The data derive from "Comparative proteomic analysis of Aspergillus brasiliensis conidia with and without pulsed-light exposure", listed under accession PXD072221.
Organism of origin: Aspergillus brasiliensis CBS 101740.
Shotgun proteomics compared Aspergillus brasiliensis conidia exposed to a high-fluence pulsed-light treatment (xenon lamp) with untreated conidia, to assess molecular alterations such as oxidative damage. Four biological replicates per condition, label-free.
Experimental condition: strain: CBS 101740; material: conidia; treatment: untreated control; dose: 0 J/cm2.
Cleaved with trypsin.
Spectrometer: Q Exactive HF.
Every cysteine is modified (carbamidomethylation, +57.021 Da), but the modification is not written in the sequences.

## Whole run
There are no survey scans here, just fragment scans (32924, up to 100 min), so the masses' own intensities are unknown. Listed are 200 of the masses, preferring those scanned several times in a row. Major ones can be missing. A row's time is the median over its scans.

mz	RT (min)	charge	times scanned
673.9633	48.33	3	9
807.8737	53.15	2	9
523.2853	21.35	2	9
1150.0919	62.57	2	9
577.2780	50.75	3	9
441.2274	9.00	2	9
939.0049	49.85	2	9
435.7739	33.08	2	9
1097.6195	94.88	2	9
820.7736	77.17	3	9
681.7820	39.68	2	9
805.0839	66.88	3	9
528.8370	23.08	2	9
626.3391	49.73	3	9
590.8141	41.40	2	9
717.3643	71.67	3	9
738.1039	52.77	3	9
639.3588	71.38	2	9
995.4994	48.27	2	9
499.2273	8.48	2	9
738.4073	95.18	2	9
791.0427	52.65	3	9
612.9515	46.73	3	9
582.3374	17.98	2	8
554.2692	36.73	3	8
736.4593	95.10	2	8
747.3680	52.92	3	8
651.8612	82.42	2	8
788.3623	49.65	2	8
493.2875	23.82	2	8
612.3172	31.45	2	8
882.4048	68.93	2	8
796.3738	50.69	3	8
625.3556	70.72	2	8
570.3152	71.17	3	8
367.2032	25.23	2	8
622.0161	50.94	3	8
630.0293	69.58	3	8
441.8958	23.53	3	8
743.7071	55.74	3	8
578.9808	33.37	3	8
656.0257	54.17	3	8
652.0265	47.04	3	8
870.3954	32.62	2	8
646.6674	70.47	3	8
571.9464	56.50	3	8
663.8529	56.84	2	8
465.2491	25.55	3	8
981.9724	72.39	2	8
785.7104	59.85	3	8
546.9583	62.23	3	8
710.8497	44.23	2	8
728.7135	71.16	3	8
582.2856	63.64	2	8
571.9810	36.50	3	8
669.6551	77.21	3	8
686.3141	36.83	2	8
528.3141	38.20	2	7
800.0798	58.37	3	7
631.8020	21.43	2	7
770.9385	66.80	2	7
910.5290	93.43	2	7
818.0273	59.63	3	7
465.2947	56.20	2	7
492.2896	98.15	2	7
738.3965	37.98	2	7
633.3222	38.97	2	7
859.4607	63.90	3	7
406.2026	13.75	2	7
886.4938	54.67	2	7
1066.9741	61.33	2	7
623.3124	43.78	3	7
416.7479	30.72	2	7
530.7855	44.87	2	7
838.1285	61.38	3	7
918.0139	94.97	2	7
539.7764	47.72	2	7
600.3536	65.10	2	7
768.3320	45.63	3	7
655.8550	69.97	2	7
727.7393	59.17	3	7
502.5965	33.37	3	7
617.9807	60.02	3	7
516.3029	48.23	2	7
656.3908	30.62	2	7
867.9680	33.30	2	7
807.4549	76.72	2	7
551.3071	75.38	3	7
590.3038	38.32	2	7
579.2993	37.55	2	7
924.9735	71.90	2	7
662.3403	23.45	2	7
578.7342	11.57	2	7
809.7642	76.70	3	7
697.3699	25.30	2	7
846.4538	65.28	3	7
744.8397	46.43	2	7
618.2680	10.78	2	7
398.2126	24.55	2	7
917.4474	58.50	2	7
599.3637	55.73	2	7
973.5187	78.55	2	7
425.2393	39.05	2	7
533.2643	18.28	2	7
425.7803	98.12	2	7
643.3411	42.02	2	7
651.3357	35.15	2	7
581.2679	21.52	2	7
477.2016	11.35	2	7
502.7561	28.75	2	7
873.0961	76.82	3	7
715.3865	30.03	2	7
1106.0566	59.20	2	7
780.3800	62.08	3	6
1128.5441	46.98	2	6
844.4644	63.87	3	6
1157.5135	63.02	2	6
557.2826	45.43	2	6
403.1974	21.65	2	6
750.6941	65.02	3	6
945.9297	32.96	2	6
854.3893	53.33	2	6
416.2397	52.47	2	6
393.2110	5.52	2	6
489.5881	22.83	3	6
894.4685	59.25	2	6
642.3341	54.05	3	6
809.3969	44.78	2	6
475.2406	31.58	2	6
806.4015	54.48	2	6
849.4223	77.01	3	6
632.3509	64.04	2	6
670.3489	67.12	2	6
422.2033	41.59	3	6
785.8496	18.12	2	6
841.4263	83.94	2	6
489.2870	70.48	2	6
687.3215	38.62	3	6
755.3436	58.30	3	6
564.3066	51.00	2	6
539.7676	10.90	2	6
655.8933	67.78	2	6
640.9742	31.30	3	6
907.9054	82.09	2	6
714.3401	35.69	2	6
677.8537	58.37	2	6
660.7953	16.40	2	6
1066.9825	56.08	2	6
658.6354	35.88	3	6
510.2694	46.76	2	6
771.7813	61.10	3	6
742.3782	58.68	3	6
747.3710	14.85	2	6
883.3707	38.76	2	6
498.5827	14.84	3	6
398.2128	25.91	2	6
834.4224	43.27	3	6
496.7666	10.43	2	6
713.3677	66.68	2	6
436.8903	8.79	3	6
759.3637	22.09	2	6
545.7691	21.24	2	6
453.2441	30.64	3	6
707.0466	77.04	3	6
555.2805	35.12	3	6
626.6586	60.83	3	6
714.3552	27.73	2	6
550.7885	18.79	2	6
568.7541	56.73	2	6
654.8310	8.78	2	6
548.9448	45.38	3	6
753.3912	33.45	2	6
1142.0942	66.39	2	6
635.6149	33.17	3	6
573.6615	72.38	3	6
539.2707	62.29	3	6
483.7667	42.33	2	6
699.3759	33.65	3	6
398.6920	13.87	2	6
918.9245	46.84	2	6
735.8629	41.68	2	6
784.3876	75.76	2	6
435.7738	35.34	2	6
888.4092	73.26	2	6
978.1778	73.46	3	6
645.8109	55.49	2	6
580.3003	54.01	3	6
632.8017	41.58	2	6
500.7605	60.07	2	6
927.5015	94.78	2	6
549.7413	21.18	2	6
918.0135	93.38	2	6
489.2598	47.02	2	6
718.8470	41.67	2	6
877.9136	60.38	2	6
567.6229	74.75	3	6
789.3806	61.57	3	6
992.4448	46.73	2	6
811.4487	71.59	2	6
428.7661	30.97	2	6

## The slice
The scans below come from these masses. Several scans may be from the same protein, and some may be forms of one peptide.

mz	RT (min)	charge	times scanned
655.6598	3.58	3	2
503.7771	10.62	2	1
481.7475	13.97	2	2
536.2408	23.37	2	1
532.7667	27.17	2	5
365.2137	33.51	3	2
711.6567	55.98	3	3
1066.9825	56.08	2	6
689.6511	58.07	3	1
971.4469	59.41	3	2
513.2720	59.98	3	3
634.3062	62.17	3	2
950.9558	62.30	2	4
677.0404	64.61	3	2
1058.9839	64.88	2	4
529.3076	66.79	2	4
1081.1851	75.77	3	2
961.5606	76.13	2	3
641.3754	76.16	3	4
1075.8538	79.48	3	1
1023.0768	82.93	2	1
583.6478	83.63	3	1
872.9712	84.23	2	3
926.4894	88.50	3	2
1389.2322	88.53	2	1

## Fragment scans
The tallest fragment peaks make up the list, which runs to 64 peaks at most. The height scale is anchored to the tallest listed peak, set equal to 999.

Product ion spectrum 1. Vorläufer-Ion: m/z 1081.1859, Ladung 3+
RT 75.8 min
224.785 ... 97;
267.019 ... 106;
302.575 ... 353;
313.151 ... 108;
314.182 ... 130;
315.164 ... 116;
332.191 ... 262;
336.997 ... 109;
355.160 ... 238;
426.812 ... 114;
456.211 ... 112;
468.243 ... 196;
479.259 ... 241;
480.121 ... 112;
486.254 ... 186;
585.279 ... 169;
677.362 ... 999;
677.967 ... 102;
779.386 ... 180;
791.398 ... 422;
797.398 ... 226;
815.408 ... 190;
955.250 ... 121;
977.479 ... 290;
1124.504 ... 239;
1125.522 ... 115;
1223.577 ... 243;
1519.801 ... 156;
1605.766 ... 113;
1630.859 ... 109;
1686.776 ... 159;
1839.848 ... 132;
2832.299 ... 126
What each peak is:
332.19  y3 +QGK
479.26  y4 +F
677.36  y6 +PT
791.40  y7 +N
977.48  y8 +W
1124.50  y9 +M[+15.9949]
1223.58  y10 +V
1686.78  y14
815.41  b8
314.18  y3-H2O
315.16  y3-NH3
797.40  b8-H2O
313.15  NPT internal
486.25  PSSTI internal
Proposed sequence: EVTPSSTIPLTASDGVTTNM[+15.9949]VM[+15.9949]WNPTFQGK, high, 90%
Protein: Cholesterol oxidase (ASPBRDRAFT_204420, A0A1L9URA2)

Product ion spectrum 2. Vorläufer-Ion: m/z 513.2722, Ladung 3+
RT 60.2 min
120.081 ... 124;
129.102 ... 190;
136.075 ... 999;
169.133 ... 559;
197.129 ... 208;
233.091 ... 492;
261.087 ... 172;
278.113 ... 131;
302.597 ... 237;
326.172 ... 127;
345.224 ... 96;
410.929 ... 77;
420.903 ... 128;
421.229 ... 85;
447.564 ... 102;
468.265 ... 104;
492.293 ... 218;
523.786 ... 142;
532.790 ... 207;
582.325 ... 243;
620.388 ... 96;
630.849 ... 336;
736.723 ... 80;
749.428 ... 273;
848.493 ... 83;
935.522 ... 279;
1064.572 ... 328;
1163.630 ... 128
What each peak is:
345.22  y3 +VAR
492.29  y4 +F
620.39  y5 +K
749.43  y6 +E
848.49  y7 +V
935.52  y8 +S
468.27  y8++
1064.57  y9 +E
532.79  y9++
1163.63  y10 +V
582.33  y10++
630.85  y11++ +P
420.90  y11+++
278.11  b2 +YN
523.79  y9-H2O++
261.09  b2-NH3
169.13  PV-CO internal
197.13  PV internal
326.17  PVE internal
120.08  imm. F
136.08  imm. Y
Proposed sequence: YNPVESVEKFVAR, very high, 99%
Protein: Cholesterol oxidase (ASPBRDRAFT_204420, A0A1L9URA2)

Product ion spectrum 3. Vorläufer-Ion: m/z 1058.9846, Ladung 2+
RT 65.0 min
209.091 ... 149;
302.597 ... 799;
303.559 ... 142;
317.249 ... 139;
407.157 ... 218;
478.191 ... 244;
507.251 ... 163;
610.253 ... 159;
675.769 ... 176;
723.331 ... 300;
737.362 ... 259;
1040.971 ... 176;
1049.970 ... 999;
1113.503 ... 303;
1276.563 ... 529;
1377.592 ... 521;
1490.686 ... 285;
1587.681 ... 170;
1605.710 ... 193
What each peak is:
507.25  y5
737.36  y7 +MV
1113.50  y10 +NFD
1276.56  y11 +Y
1377.59  y12 +T
1490.69  y13 +L
1587.68  y14-NH3
209.09  b2-NH3
610.25  b6-NH3
723.33  b7-NH3
1049.97  precursor-H2O++
Proposed sequence: QPDTANLTYNFDMVSTSGR, high, 90%
Protein: Cholesterol oxidase (ASPBRDRAFT_204420, A0A1L9URA2)

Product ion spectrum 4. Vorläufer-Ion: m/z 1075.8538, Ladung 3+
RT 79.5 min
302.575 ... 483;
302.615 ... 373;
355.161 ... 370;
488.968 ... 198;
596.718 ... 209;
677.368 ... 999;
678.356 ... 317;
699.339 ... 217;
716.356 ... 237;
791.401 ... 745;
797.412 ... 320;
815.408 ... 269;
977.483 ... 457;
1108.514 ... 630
Compared with scan 1, the neutral mass is about 16.00 Da lighter. The peaks in common include that scan's b8, y6, y7 and y8. Moved by the same mass: scan 1's y9 to 1108.51.
What each peak is:
677.37  y6
791.40  y7 +N
977.48  y8 +W
1108.51  y9 +M
815.41  b8
797.41  b8-H2O
Proposed sequence: EVTPSSTIPLTASDGVTTNM[+15.9949]VMWNPTFQGK, low, 60%
Protein: Cholesterol oxidase (ASPBRDRAFT_204420, A0A1L9URA2), if the peptide is right

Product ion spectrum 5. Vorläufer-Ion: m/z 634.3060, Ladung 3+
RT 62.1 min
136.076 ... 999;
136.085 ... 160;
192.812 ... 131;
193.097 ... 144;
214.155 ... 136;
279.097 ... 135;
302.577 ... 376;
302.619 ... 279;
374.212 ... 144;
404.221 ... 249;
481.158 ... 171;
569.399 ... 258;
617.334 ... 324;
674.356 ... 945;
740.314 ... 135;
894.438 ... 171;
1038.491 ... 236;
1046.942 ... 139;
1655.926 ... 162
What each peak is:
404.22  y4
617.33  y7 +GGV
674.36  y8 +G
894.44  y10 +GY
1038.49  y12 +GS
481.16  b4
279.10  YD internal
136.08  imm. Y
Proposed sequence: DSYDVVAIGSGYGGGVAASR, high, 90%
Protein: Cholesterol oxidase (ASPBRDRAFT_204420, A0A1L9URA2)

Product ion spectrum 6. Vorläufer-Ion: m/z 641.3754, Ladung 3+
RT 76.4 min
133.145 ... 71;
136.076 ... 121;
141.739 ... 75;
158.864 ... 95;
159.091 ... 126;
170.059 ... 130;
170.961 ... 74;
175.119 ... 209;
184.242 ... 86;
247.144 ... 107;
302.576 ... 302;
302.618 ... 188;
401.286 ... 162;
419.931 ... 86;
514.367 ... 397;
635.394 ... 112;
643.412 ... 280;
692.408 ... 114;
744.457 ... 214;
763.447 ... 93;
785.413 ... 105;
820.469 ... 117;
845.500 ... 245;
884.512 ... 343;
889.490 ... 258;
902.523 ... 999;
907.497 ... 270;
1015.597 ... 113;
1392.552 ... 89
What each peak is:
175.12  y1 +R
401.29  y3 +LL
514.37  y4 +I
643.41  y5 +E
744.46  y6 +T
845.50  y7 +T
902.52  y8 +G
1015.60  y9 +I
635.39  b5
692.41  b6 +G
763.45  b7 +A
820.47  b8 +G
907.50  b9 +S
884.51  y8-H2O
889.49  b9-H2O
247.14  FV internal
Proposed sequence: KFVFLGAGSIGTTEILLR, very high, 99%
Protein: Cholesterol oxidase (ASPBRDRAFT_204420, A0A1L9URA2)

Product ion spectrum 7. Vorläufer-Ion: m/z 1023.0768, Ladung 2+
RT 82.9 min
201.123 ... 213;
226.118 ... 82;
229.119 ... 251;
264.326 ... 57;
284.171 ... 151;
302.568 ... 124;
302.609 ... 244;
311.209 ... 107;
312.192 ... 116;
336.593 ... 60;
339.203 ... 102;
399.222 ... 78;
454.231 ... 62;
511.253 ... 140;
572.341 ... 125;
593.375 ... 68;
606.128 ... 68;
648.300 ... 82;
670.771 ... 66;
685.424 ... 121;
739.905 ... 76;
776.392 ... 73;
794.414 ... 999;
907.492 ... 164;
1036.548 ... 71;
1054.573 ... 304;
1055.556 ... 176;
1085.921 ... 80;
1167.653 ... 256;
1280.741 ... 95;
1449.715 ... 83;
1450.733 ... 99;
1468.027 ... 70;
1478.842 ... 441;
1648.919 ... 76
What each peak is:
284.17  y2 +HK
794.41  y8
907.49  y9 +I
1054.57  y10 +F
1167.65  y11 +L
1280.74  y12 +L
1478.84  y14 +PT
229.12  b2 +DI
399.22  b4 +LG
776.39  y8-H2O
1036.55  y10-H2O
201.12  a2
226.12  GPA internal
312.19  PTL internal
339.20  LGPA internal
511.25  PGAAVD internal
572.34  PTLLF internal
Proposed sequence: DILGPAPTLLFIPGAAVDHK, high, 90%
Protein: Cholesterol oxidase (ASPBRDRAFT_204420, A0A1L9URA2)

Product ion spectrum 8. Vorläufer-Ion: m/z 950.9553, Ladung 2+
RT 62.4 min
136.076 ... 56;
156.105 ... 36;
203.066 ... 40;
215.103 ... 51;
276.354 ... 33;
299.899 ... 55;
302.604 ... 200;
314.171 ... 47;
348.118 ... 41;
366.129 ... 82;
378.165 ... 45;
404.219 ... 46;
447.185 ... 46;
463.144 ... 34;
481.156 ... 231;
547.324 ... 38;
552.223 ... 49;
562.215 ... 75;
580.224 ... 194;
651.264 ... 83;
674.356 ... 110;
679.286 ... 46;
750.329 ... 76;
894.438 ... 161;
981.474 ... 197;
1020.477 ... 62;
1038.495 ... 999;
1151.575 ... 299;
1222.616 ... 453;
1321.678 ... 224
Same neutral mass as scan 5, in a different charge state and at about the same time. The peaks in common include that scan's b4, y4, y8, y10 and y12.
What each peak is:
404.22  y4
674.36  y8
894.44  y10 +GY
981.47  y11 +S
1038.50  y12 +G
1151.58  y13 +I
1222.62  y14 +A
1321.68  y15 +V
203.07  b2 +DS
366.13  b3 +Y
481.16  b4 +D
580.22  b5 +V
679.29  b6 +V
750.33  b7 +A
1020.48  y12-H2O
348.12  b3-H2O
463.14  b4-H2O
562.22  b5-H2O
215.10  DV internal
314.17  DVV internal
378.17  YDV internal
136.08  imm. Y
Proposed sequence: DSYDVVAIGSGYGGGVAASR, very high, 99%
Protein: Cholesterol oxidase (ASPBRDRAFT_204420, A0A1L9URA2)

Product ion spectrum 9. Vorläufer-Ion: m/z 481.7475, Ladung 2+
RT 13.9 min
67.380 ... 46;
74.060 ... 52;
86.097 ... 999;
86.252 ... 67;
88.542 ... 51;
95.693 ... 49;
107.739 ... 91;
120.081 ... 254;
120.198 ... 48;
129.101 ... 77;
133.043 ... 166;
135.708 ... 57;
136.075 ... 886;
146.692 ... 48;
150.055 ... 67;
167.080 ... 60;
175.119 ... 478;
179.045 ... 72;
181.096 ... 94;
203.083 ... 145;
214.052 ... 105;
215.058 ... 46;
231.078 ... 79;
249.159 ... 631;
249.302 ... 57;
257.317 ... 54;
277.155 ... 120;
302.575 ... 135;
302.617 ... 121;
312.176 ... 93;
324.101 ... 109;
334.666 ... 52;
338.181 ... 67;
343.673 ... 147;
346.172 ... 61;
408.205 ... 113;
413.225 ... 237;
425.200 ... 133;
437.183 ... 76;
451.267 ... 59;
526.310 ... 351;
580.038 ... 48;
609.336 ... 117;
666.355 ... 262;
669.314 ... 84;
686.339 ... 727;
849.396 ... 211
What each peak is:
175.12  y1 +R
312.18  y2 +H
413.23  y3 +T
526.31  y4 +I
686.34  y5 +C
343.67  y5++
849.40  y6 +Y
425.20  y6++
277.16  b2 +IY
437.18  b3 +C
669.31  y5-NH3
334.67  y5-H2O++
249.16  a2
324.10  YC internal
74.06  imm. T
86.10  imm. L/I
133.04  imm. C(cam)
136.08  imm. Y
Proposed sequence: IYCITHR, very high, 99%
Protein: Cholesterol oxidase (ASPBRDRAFT_204420, A0A1L9URA2)

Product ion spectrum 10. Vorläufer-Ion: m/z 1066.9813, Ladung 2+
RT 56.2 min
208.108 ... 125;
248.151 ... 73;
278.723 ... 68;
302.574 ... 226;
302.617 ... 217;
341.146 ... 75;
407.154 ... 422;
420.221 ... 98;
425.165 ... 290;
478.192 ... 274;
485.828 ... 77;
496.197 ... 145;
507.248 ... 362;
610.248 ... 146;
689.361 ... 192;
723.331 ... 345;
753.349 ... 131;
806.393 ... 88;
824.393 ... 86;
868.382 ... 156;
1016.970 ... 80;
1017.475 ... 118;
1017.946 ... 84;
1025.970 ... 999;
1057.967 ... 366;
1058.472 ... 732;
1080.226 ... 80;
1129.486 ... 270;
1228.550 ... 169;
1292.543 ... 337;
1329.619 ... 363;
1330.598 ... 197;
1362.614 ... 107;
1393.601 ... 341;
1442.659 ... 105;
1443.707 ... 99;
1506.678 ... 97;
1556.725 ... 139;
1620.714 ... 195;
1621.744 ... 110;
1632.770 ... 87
Relative to scan 3, this peptide measures about 15.99 Da heavier. Recurring here: scan 3's y5. Moved by the same mass: scan 3's y7 to 753.35, y10 to 1129.49, y11 to 1292.54, y12 to 1393.60, y13 to 1506.68.
What each peak is:
420.22  y4
507.25  y5 +S
753.35  y7 +M[+15.9949]V
868.38  y8 +D
1129.49  y10 +NF
1292.54  y11 +Y
1393.60  y12 +T
1506.68  y13 +L
1620.71  y14 +N
341.15  b3 +QPD
1228.55  y11-CH4SO
1556.73  y14-CH4SO
208.11  b2-H2O
425.17  b4-NH3
496.20  b5-NH3
610.25  b6-NH3
723.33  b7-NH3
824.39  b8-NH3
1362.61  b12-H2O
1057.97  precursor-H2O++
1058.47  precursor-NH3++
Proposed sequence: QPDTANLTYNFDM[+15.9949]VSTSGR, very high, 99%
Protein: Cholesterol oxidase (ASPBRDRAFT_204420, A0A1L9URA2)

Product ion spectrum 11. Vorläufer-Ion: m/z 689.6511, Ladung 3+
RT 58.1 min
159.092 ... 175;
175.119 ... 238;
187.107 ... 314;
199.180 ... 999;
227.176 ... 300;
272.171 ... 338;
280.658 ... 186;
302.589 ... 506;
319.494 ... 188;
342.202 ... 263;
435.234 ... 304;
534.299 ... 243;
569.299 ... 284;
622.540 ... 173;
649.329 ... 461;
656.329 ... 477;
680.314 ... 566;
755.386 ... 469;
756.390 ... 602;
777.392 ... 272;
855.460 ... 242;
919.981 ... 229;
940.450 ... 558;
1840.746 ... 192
What each peak is:
175.12  y1 +R
272.17  y2 +P
435.23  y3 +Y
534.30  y4 +V
649.33  y5 +D
777.39  y6 +Q
940.45  y7 +Y
680.31  b6
159.09  imm. W
Proposed sequence: GHLDAWMGSTAYQDVYPR, high, 90%
Protein: Cholesterol oxidase (ASPBRDRAFT_204420, A0A1L9URA2)

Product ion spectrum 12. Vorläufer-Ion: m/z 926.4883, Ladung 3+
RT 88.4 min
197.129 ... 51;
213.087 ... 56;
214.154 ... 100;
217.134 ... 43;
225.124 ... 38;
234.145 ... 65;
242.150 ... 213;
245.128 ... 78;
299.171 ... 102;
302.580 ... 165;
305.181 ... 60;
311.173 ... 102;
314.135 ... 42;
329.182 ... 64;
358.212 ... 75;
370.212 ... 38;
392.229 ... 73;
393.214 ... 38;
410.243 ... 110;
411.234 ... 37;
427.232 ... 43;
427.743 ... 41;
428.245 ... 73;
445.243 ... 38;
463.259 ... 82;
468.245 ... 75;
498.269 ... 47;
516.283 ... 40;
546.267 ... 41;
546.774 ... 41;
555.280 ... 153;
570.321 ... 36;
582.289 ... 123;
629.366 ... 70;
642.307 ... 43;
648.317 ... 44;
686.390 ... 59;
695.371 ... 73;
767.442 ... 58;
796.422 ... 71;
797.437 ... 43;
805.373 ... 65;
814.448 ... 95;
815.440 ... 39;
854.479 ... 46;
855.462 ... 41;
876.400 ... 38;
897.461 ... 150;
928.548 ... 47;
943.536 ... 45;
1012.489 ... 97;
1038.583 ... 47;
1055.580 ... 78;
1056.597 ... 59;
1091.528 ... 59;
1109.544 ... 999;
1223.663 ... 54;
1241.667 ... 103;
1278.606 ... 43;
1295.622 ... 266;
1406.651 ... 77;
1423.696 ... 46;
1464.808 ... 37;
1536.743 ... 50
What each peak is:
234.15  y2 +SK
305.18  y3 +A
468.25  y4 +Y
582.29  y5 +N
695.37  y6 +L
796.42  y7 +T
897.46  y8 +T
1012.49  y9 +D
1109.54  y10 +P
555.28  y10++
1295.62  y11 +W
648.32  y11++
1423.70  y12 +Q
1536.74  y13 +L
242.15  b2 +QL
329.18  b3 +S
428.25  b4 +V
943.54  b9
1056.60  b10 +L
1241.67  b12 +GQ
1091.53  y10-H2O
546.27  y10-H2O++
546.77  y10-NH3++
1278.61  y11-NH3
1406.65  y12-NH3
225.12  b2-NH3
311.17  b3-H2O
410.24  b4-H2O
767.44  b7-H2O
854.48  b8-H2O
855.46  b8-NH3
1038.58  b10-H2O
1223.66  b12-H2O
1464.81  b14-H2O
214.15  a2
197.13  VP internal
213.09  PD internal
217.13  PF-CO internal
245.13  PF internal
299.17  LGQ internal
314.14  PDT internal
358.21  PFL internal
427.23  GQLQ internal
445.24  PFLS internal
516.28  PFLSA internal
629.37  PFLSAL internal
642.31  PDTTLN internal
Proposed sequence: QLSVPFLSALGQLQWPDTTLNYASK, very high, 99%
Protein: Cholesterol oxidase (ASPBRDRAFT_204420, A0A1L9URA2)

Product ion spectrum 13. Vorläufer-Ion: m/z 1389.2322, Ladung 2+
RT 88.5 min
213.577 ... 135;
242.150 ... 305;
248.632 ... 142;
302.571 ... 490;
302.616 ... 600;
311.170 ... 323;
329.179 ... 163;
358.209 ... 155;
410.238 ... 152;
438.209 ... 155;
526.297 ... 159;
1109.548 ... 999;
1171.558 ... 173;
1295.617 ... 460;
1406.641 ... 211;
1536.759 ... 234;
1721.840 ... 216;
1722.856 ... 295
Same neutral mass as scan 12, in a different charge state and at about the same time. Shared peaks include scan 12's b2, b3, y10, y11 and y13.
What each peak is:
1109.55  y10
1295.62  y11 +W
1536.76  y13 +LQ
1721.84  y15 +GQ
242.15  b2 +QL
329.18  b3 +S
1406.64  y12-NH3
311.17  b3-H2O
410.24  b4-H2O
358.21  PFL internal
1722.86  y15 isotope
Proposed sequence: QLSVPFLSALGQLQWPDTTLNYASK, high, 90%
Protein: Cholesterol oxidase (ASPBRDRAFT_204420, A0A1L9URA2)

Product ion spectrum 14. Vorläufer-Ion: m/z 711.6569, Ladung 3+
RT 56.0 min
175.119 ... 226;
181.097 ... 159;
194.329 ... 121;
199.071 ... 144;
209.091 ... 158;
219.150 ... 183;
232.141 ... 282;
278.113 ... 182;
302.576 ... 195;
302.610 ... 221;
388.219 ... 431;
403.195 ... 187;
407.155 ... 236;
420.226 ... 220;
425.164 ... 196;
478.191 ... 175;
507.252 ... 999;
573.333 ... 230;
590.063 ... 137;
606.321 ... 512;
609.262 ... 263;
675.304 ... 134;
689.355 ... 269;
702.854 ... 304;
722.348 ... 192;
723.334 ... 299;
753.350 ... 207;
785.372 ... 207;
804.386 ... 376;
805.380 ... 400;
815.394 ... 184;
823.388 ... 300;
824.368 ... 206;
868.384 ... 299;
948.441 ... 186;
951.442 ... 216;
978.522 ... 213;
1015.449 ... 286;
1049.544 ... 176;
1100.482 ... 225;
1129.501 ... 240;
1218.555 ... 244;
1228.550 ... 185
The same neutral mass as scan 10, in a different charge state and at about the same time. Shared peaks include scan 10's y4, y5, y7, y8 and y10.
What each peak is:
175.12  y1 +R
232.14  y2 +G
420.23  y4 +TS
507.25  y5 +S
606.32  y6 +V
753.35  y7 +M[+15.9949]
868.38  y8 +D
1015.45  y9 +F
1129.50  y10 +N
403.20  y4-NH3
689.36  y7-CH4SO
804.39  y8-CH4SO
209.09  b2-NH3
425.16  b4-NH3
609.26  b6-H2O
722.35  b7-H2O
723.33  b7-NH3
823.39  b8-H2O
824.37  b8-NH3
278.11  YN internal
Proposed sequence: QPDTANLTYNFDM[+15.9949]VSTSGR, very high, 99%
Protein: Cholesterol oxidase (ASPBRDRAFT_204420, A0A1L9URA2)

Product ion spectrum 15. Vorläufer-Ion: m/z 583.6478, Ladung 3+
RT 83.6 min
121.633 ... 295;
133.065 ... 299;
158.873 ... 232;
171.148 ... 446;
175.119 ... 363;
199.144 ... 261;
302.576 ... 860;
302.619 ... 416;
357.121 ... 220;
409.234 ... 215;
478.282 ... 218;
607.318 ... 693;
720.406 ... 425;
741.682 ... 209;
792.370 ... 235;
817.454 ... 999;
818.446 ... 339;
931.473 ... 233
What each peak is:
175.12  y1 +R
478.28  y3 +LW[+3.9949]
607.32  y4 +E
720.41  y5 +L
817.45  y6 +P
409.23  y6++
199.14  b2 +VV
818.45  b8
171.15  a2
Proposed sequence: VVNSASFLNPLELW[+3.9949]R, high, 85%
Protein: Cholesterol oxidase (ASPBRDRAFT_204420, A0A1L9URA2)

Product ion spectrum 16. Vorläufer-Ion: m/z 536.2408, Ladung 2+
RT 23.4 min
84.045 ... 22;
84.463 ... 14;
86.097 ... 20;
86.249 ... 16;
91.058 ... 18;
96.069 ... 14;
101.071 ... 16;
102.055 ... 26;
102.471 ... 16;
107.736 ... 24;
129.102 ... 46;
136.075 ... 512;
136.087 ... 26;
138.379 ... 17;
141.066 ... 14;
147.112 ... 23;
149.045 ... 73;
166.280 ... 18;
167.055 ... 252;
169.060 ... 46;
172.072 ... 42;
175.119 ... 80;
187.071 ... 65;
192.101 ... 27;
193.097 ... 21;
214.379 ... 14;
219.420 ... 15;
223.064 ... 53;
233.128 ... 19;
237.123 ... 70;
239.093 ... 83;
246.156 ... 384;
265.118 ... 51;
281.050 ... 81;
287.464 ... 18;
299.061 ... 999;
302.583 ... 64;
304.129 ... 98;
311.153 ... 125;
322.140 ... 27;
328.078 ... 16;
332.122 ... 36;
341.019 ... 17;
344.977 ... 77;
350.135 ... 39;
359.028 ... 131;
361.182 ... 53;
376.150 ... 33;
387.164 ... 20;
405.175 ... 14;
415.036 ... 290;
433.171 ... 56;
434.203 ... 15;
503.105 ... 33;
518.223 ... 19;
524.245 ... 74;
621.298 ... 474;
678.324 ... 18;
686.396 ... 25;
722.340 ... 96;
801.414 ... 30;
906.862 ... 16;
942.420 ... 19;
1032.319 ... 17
What each peak is:
175.12  y1 +R
246.16  y2 +A
361.18  y3 +D
524.25  y4 +Y
621.30  y5 +P
311.15  y5++
722.34  y6 +T
187.07  b2 +EG
350.14  b3 +Y
434.20  y7-H2O++
169.06  b2-H2O
332.12  b3-H2O
433.17  b4-H2O
102.06  a1
322.14  a3
237.12  YT-CO internal
265.12  YT internal
376.15  PYD internal
84.05  imm. E-H2O
136.08  imm. Y
Proposed sequence: EGYTPYDAR, very high, 99%
Protein: Cholesterol oxidase (ASPBRDRAFT_204420, A0A1L9URA2)

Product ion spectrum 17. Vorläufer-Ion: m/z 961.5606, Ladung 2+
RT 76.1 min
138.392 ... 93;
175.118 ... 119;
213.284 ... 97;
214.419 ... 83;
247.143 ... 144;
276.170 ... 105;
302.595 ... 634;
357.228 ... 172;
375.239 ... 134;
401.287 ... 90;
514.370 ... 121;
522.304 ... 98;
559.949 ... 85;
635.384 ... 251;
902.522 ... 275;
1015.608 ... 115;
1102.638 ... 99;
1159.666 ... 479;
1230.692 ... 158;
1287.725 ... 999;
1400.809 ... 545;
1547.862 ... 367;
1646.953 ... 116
Same neutral mass as scan 6, in a different charge state and at about the same time. The peaks in common include scan 6's b5, y1, y3, y4, y8 and y9.
What each peak is:
175.12  y1 +R
401.29  y3 +LL
514.37  y4 +I
902.52  y8
1015.61  y9 +I
1102.64  y10 +S
1159.67  y11 +G
1230.69  y12 +A
1287.73  y13 +G
1400.81  y14 +L
1547.86  y15 +F
1646.95  y16 +V
276.17  b2 +KF
375.24  b3 +V
522.30  b4 +F
635.38  b5 +L
357.23  b3-H2O
247.14  FV internal
Proposed sequence: KFVFLGAGSIGTTEILLR, very high, 98%
Protein: Cholesterol oxidase (ASPBRDRAFT_204420, A0A1L9URA2)

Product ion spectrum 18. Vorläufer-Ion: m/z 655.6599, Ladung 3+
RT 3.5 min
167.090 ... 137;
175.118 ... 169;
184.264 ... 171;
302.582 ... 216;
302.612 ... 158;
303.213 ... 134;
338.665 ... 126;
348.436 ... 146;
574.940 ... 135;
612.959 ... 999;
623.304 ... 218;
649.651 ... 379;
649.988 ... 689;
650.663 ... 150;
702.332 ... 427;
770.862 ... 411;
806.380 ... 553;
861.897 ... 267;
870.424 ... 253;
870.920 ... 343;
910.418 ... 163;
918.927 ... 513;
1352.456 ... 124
What each peak is:
175.12  y1 +R
623.30  y12++
702.33  y14++ +SA
770.86  y15++ +H
806.38  y16++ +A
870.42  y17++ +Q
918.93  y18++ +P
612.96  y18+++
861.90  y17-NH3++
910.42  y18-NH3++
649.65  precursor-H2O+++
649.99  precursor-NH3+++
870.92  y17++ isotope
Proposed sequence: KPQAHSASGADRGPQSQSR, high, 90%
Protein: Cholesterol oxidase (ASPBRDRAFT_204420, A0A1L9URA2)

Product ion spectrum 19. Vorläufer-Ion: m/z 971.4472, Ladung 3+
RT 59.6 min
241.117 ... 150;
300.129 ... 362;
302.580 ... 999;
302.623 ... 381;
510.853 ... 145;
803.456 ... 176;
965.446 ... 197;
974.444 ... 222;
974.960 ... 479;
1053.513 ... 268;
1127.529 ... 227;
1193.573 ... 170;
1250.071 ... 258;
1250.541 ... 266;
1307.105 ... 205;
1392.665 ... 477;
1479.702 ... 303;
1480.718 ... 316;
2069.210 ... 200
What each peak is:
1053.51  y9
1480.72  y13
974.96  y17++
1127.53  y20++ +FGT
1250.54  y22++ +DM
1307.11  y23++ +L
300.13  b3 +NGQ
965.45  precursor-H2O+++
Proposed sequence: NGQLDMFGTPAYHSPQDTETAQ[+0.9840]LAYR, low, 40% or NGQLDMFGTPAYHSPQDTETAQLAYR as its M+1 isotope, very low, 5%
Protein: Cholesterol oxidase (ASPBRDRAFT_204420, A0A1L9URA2), if the peptide is right

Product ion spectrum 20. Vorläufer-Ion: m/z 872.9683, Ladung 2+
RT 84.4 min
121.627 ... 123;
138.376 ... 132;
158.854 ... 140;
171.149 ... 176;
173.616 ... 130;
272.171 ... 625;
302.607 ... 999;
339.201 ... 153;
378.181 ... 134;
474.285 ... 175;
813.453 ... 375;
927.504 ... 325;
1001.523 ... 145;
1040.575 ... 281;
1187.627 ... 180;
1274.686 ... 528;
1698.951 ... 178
What each peak is:
474.29  y3 +LWR
813.45  y6 +PLE
927.50  y7 +N
1040.58  y8 +L
1274.69  y10 +SF
171.15  a2
Proposed sequence: VVNSASFLNPLELWR, high, 90%
Protein: Cholesterol oxidase (ASPBRDRAFT_204420, A0A1L9URA2)

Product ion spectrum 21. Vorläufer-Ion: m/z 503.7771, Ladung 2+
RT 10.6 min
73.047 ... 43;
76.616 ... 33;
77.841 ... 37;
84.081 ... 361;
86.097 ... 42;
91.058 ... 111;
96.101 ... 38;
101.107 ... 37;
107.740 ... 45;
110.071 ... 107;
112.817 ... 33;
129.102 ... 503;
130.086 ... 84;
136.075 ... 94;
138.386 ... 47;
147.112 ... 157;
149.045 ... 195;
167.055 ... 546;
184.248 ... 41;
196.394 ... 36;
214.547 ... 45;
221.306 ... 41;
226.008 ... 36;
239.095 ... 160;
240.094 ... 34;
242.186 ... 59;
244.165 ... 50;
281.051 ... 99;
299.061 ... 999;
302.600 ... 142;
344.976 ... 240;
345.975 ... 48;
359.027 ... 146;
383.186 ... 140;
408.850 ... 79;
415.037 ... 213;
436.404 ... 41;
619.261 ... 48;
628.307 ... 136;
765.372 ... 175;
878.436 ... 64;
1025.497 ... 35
What each peak is:
147.11  y1 +K
628.31  y5
765.37  y6 +H
383.19  y6++
878.44  y7 +L
242.19  b2 +KL
129.10  y1-H2O
130.09  y1-NH3
101.11  a1
84.08  imm. K-NH3
86.10  imm. L/I
110.07  imm. H
136.08  imm. Y
Proposed sequence: KLHFNGYK, very high, 98%
Protein: Cholesterol oxidase (ASPBRDRAFT_204420, A0A1L9URA2)

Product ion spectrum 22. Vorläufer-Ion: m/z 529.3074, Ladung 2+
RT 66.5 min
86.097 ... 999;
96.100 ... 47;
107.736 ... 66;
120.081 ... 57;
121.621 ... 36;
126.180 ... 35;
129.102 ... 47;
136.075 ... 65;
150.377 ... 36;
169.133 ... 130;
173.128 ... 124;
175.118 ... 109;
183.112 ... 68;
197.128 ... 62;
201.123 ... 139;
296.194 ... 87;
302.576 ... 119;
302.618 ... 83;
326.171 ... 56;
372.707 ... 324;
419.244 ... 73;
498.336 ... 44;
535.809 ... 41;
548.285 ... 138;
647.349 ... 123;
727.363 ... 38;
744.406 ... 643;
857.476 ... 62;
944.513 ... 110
What each peak is:
175.12  y1 +R
419.24  y3 +LM
548.29  y4 +E
647.35  y5 +V
744.41  y6 +P
372.71  y6++
857.48  y7 +L
944.51  y8 +S
201.12  b2 +IS
183.11  b2-H2O
296.19  b3-H2O
173.13  a2
169.13  PV-CO internal
197.13  PV internal
326.17  PVE internal
86.10  imm. L/I
Proposed sequence: ISLPVELMR, very high, 99%
Protein: Cholesterol oxidase (ASPBRDRAFT_204420, A0A1L9URA2)

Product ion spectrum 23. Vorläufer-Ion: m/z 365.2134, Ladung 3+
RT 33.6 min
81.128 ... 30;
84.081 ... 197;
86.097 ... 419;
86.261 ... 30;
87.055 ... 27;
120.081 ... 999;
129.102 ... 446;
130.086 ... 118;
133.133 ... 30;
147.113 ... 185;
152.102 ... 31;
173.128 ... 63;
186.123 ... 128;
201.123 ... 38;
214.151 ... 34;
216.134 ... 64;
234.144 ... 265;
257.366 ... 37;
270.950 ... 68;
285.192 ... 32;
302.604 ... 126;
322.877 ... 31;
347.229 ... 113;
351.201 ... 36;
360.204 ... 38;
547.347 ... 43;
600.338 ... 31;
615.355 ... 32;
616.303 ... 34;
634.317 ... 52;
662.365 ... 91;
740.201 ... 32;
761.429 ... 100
What each peak is:
147.11  y1 +K
234.14  y2 +S
347.23  y3 +L
547.35  y5 +SL
662.37  y6 +D
761.43  y7 +V
634.32  b6
129.10  y1-H2O
130.09  y1-NH3
216.13  y2-H2O
616.30  b6-H2O
173.13  SL-CO internal
186.12  GK internal
201.12  SL internal
285.19  GKV internal
84.08  imm. K-NH3
86.10  imm. L/I
120.08  imm. F
Proposed sequence: FGKVDSLLSK, very high, 99%
Protein: Cholesterol oxidase (ASPBRDRAFT_204420, A0A1L9URA2)

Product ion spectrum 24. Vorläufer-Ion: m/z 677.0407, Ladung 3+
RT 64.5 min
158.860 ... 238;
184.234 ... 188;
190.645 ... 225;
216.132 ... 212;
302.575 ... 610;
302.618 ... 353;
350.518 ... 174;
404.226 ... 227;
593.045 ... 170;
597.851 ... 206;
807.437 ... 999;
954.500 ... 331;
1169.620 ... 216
What each peak is:
807.44  y7
404.23  y7++
954.50  y8 +F
1169.62  y10 +SK
Proposed sequence: FGKVDSLLSKFPTSLYAR, low, 60%
Protein: Cholesterol oxidase (ASPBRDRAFT_204420, A0A1L9URA2), if the peptide is right

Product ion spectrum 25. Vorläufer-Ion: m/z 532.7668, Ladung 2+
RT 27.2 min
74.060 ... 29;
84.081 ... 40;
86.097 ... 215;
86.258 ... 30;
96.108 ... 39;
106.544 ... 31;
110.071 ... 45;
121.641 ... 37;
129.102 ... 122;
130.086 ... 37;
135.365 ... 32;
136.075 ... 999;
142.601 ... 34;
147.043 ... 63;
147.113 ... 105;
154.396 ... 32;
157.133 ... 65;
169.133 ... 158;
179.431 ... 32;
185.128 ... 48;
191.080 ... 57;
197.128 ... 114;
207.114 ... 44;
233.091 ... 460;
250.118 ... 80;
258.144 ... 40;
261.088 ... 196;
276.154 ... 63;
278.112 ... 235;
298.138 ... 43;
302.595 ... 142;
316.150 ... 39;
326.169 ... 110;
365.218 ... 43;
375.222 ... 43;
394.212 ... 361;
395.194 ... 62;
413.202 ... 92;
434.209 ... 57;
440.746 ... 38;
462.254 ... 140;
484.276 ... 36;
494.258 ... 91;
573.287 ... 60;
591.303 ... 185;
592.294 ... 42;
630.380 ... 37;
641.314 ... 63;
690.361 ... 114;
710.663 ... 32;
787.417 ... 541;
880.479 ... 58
Relative to scan 2, the neutral mass is about 473.28 Da lighter. The peaks in common include scan 2's b2. Shifted by that mass: that scan's y5 to 147.11 (y1 here), y6 to 276.15 (y2 here), y7 to 375.22 (y3 here), y8 to 462.25 (y4 here), y10 to 690.36 (y6 here).
What each peak is:
147.11  y1 +K
276.15  y2 +E
375.22  y3 +V
462.25  y4 +S
690.36  y6 +VE
787.42  y7 +P
394.21  y7++
278.11  b2 +YN
129.10  y1-H2O
130.09  y1-NH3
258.14  y2-H2O
573.29  y5-H2O
261.09  b2-NH3
250.12  a2
169.13  PV-CO internal
197.13  PV internal
298.14  VES-H2O internal
316.15  VES internal
326.17  PVE internal
413.20  PVES internal
641.31  PVESVE internal
84.08  imm. K-NH3
136.08  imm. Y
Proposed sequence: YNPVESVEK, very high, 99%
Protein: Cholesterol oxidase (ASPBRDRAFT_204420, A0A1L9URA2)

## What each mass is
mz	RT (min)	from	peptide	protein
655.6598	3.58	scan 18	KPQAHSASGADRGPQSQSR	Cholesterol oxidase (A0A1L9URA2)
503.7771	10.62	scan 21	KLHFNGYK	Cholesterol oxidase (A0A1L9URA2)
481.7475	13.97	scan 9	IYCITHR	Cholesterol oxidase (A0A1L9URA2)
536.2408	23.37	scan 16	EGYTPYDAR	Cholesterol oxidase (A0A1L9URA2)
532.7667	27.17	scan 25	YNPVESVEK	Cholesterol oxidase (A0A1L9URA2)
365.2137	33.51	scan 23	FGKVDSLLSK	Cholesterol oxidase (A0A1L9URA2)
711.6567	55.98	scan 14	QPDTANLTYNFDM[+15.9949]VSTSGR	Cholesterol oxidase (A0A1L9URA2)
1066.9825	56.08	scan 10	QPDTANLTYNFDM[+15.9949]VSTSGR	Cholesterol oxidase (A0A1L9URA2)
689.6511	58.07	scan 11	GHLDAWMGSTAYQDVYPR	Cholesterol oxidase (A0A1L9URA2)
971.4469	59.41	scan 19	NGQLDMFGTPAYHSPQDTETAQ[+0.9840]LAYR (only a guess)	Cholesterol oxidase (A0A1L9URA2), if the peptide is right
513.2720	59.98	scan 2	YNPVESVEKFVAR	Cholesterol oxidase (A0A1L9URA2)
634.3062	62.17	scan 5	DSYDVVAIGSGYGGGVAASR	Cholesterol oxidase (A0A1L9URA2)
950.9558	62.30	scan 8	DSYDVVAIGSGYGGGVAASR	Cholesterol oxidase (A0A1L9URA2)
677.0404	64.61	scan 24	FGKVDSLLSKFPTSLYAR (uncertain)	Cholesterol oxidase (A0A1L9URA2), if the peptide is right
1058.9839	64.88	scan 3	QPDTANLTYNFDMVSTSGR	Cholesterol oxidase (A0A1L9URA2)
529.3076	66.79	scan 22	ISLPVELMR	Cholesterol oxidase (A0A1L9URA2)
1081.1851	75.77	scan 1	EVTPSSTIPLTASDGVTTNM[+15.9949]VM[+15.9949]WNPTFQGK	Cholesterol oxidase (A0A1L9URA2)
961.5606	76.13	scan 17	KFVFLGAGSIGTTEILLR	Cholesterol oxidase (A0A1L9URA2)
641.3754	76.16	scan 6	KFVFLGAGSIGTTEILLR	Cholesterol oxidase (A0A1L9URA2)
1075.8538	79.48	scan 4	EVTPSSTIPLTASDGVTTNM[+15.9949]VMWNPTFQGK (uncertain)	Cholesterol oxidase (A0A1L9URA2), if the peptide is right
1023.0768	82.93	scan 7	DILGPAPTLLFIPGAAVDHK	Cholesterol oxidase (A0A1L9URA2)
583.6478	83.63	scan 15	VVNSASFLNPLELW[+3.9949]R	Cholesterol oxidase (A0A1L9URA2)
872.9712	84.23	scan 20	VVNSASFLNPLELWR	Cholesterol oxidase (A0A1L9URA2)
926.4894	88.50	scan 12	QLSVPFLSALGQLQWPDTTLNYASK	Cholesterol oxidase (A0A1L9URA2)
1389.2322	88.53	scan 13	QLSVPFLSALGQLQWPDTTLNYASK	Cholesterol oxidase (A0A1L9URA2)

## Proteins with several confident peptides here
- Scans 1, 2, 3, 5, 6, 7, 8, 9, 10, 11, 12, 13, 14, 15, 16, 17, 18, 20, 21, 22, 23 and 25: 16 peptides of Cholesterol oxidase (ASPBRDRAFT_204420, A0A1L9URA2). These scans cover residues 84-102, 106-134, 389-406, 503-515, 806-847, 907-981, 1003-1009, 1018-1026, 1091-1100 and 1263-1280 of its 1305 residues. Scans 4, 19 and 24 may belong here too.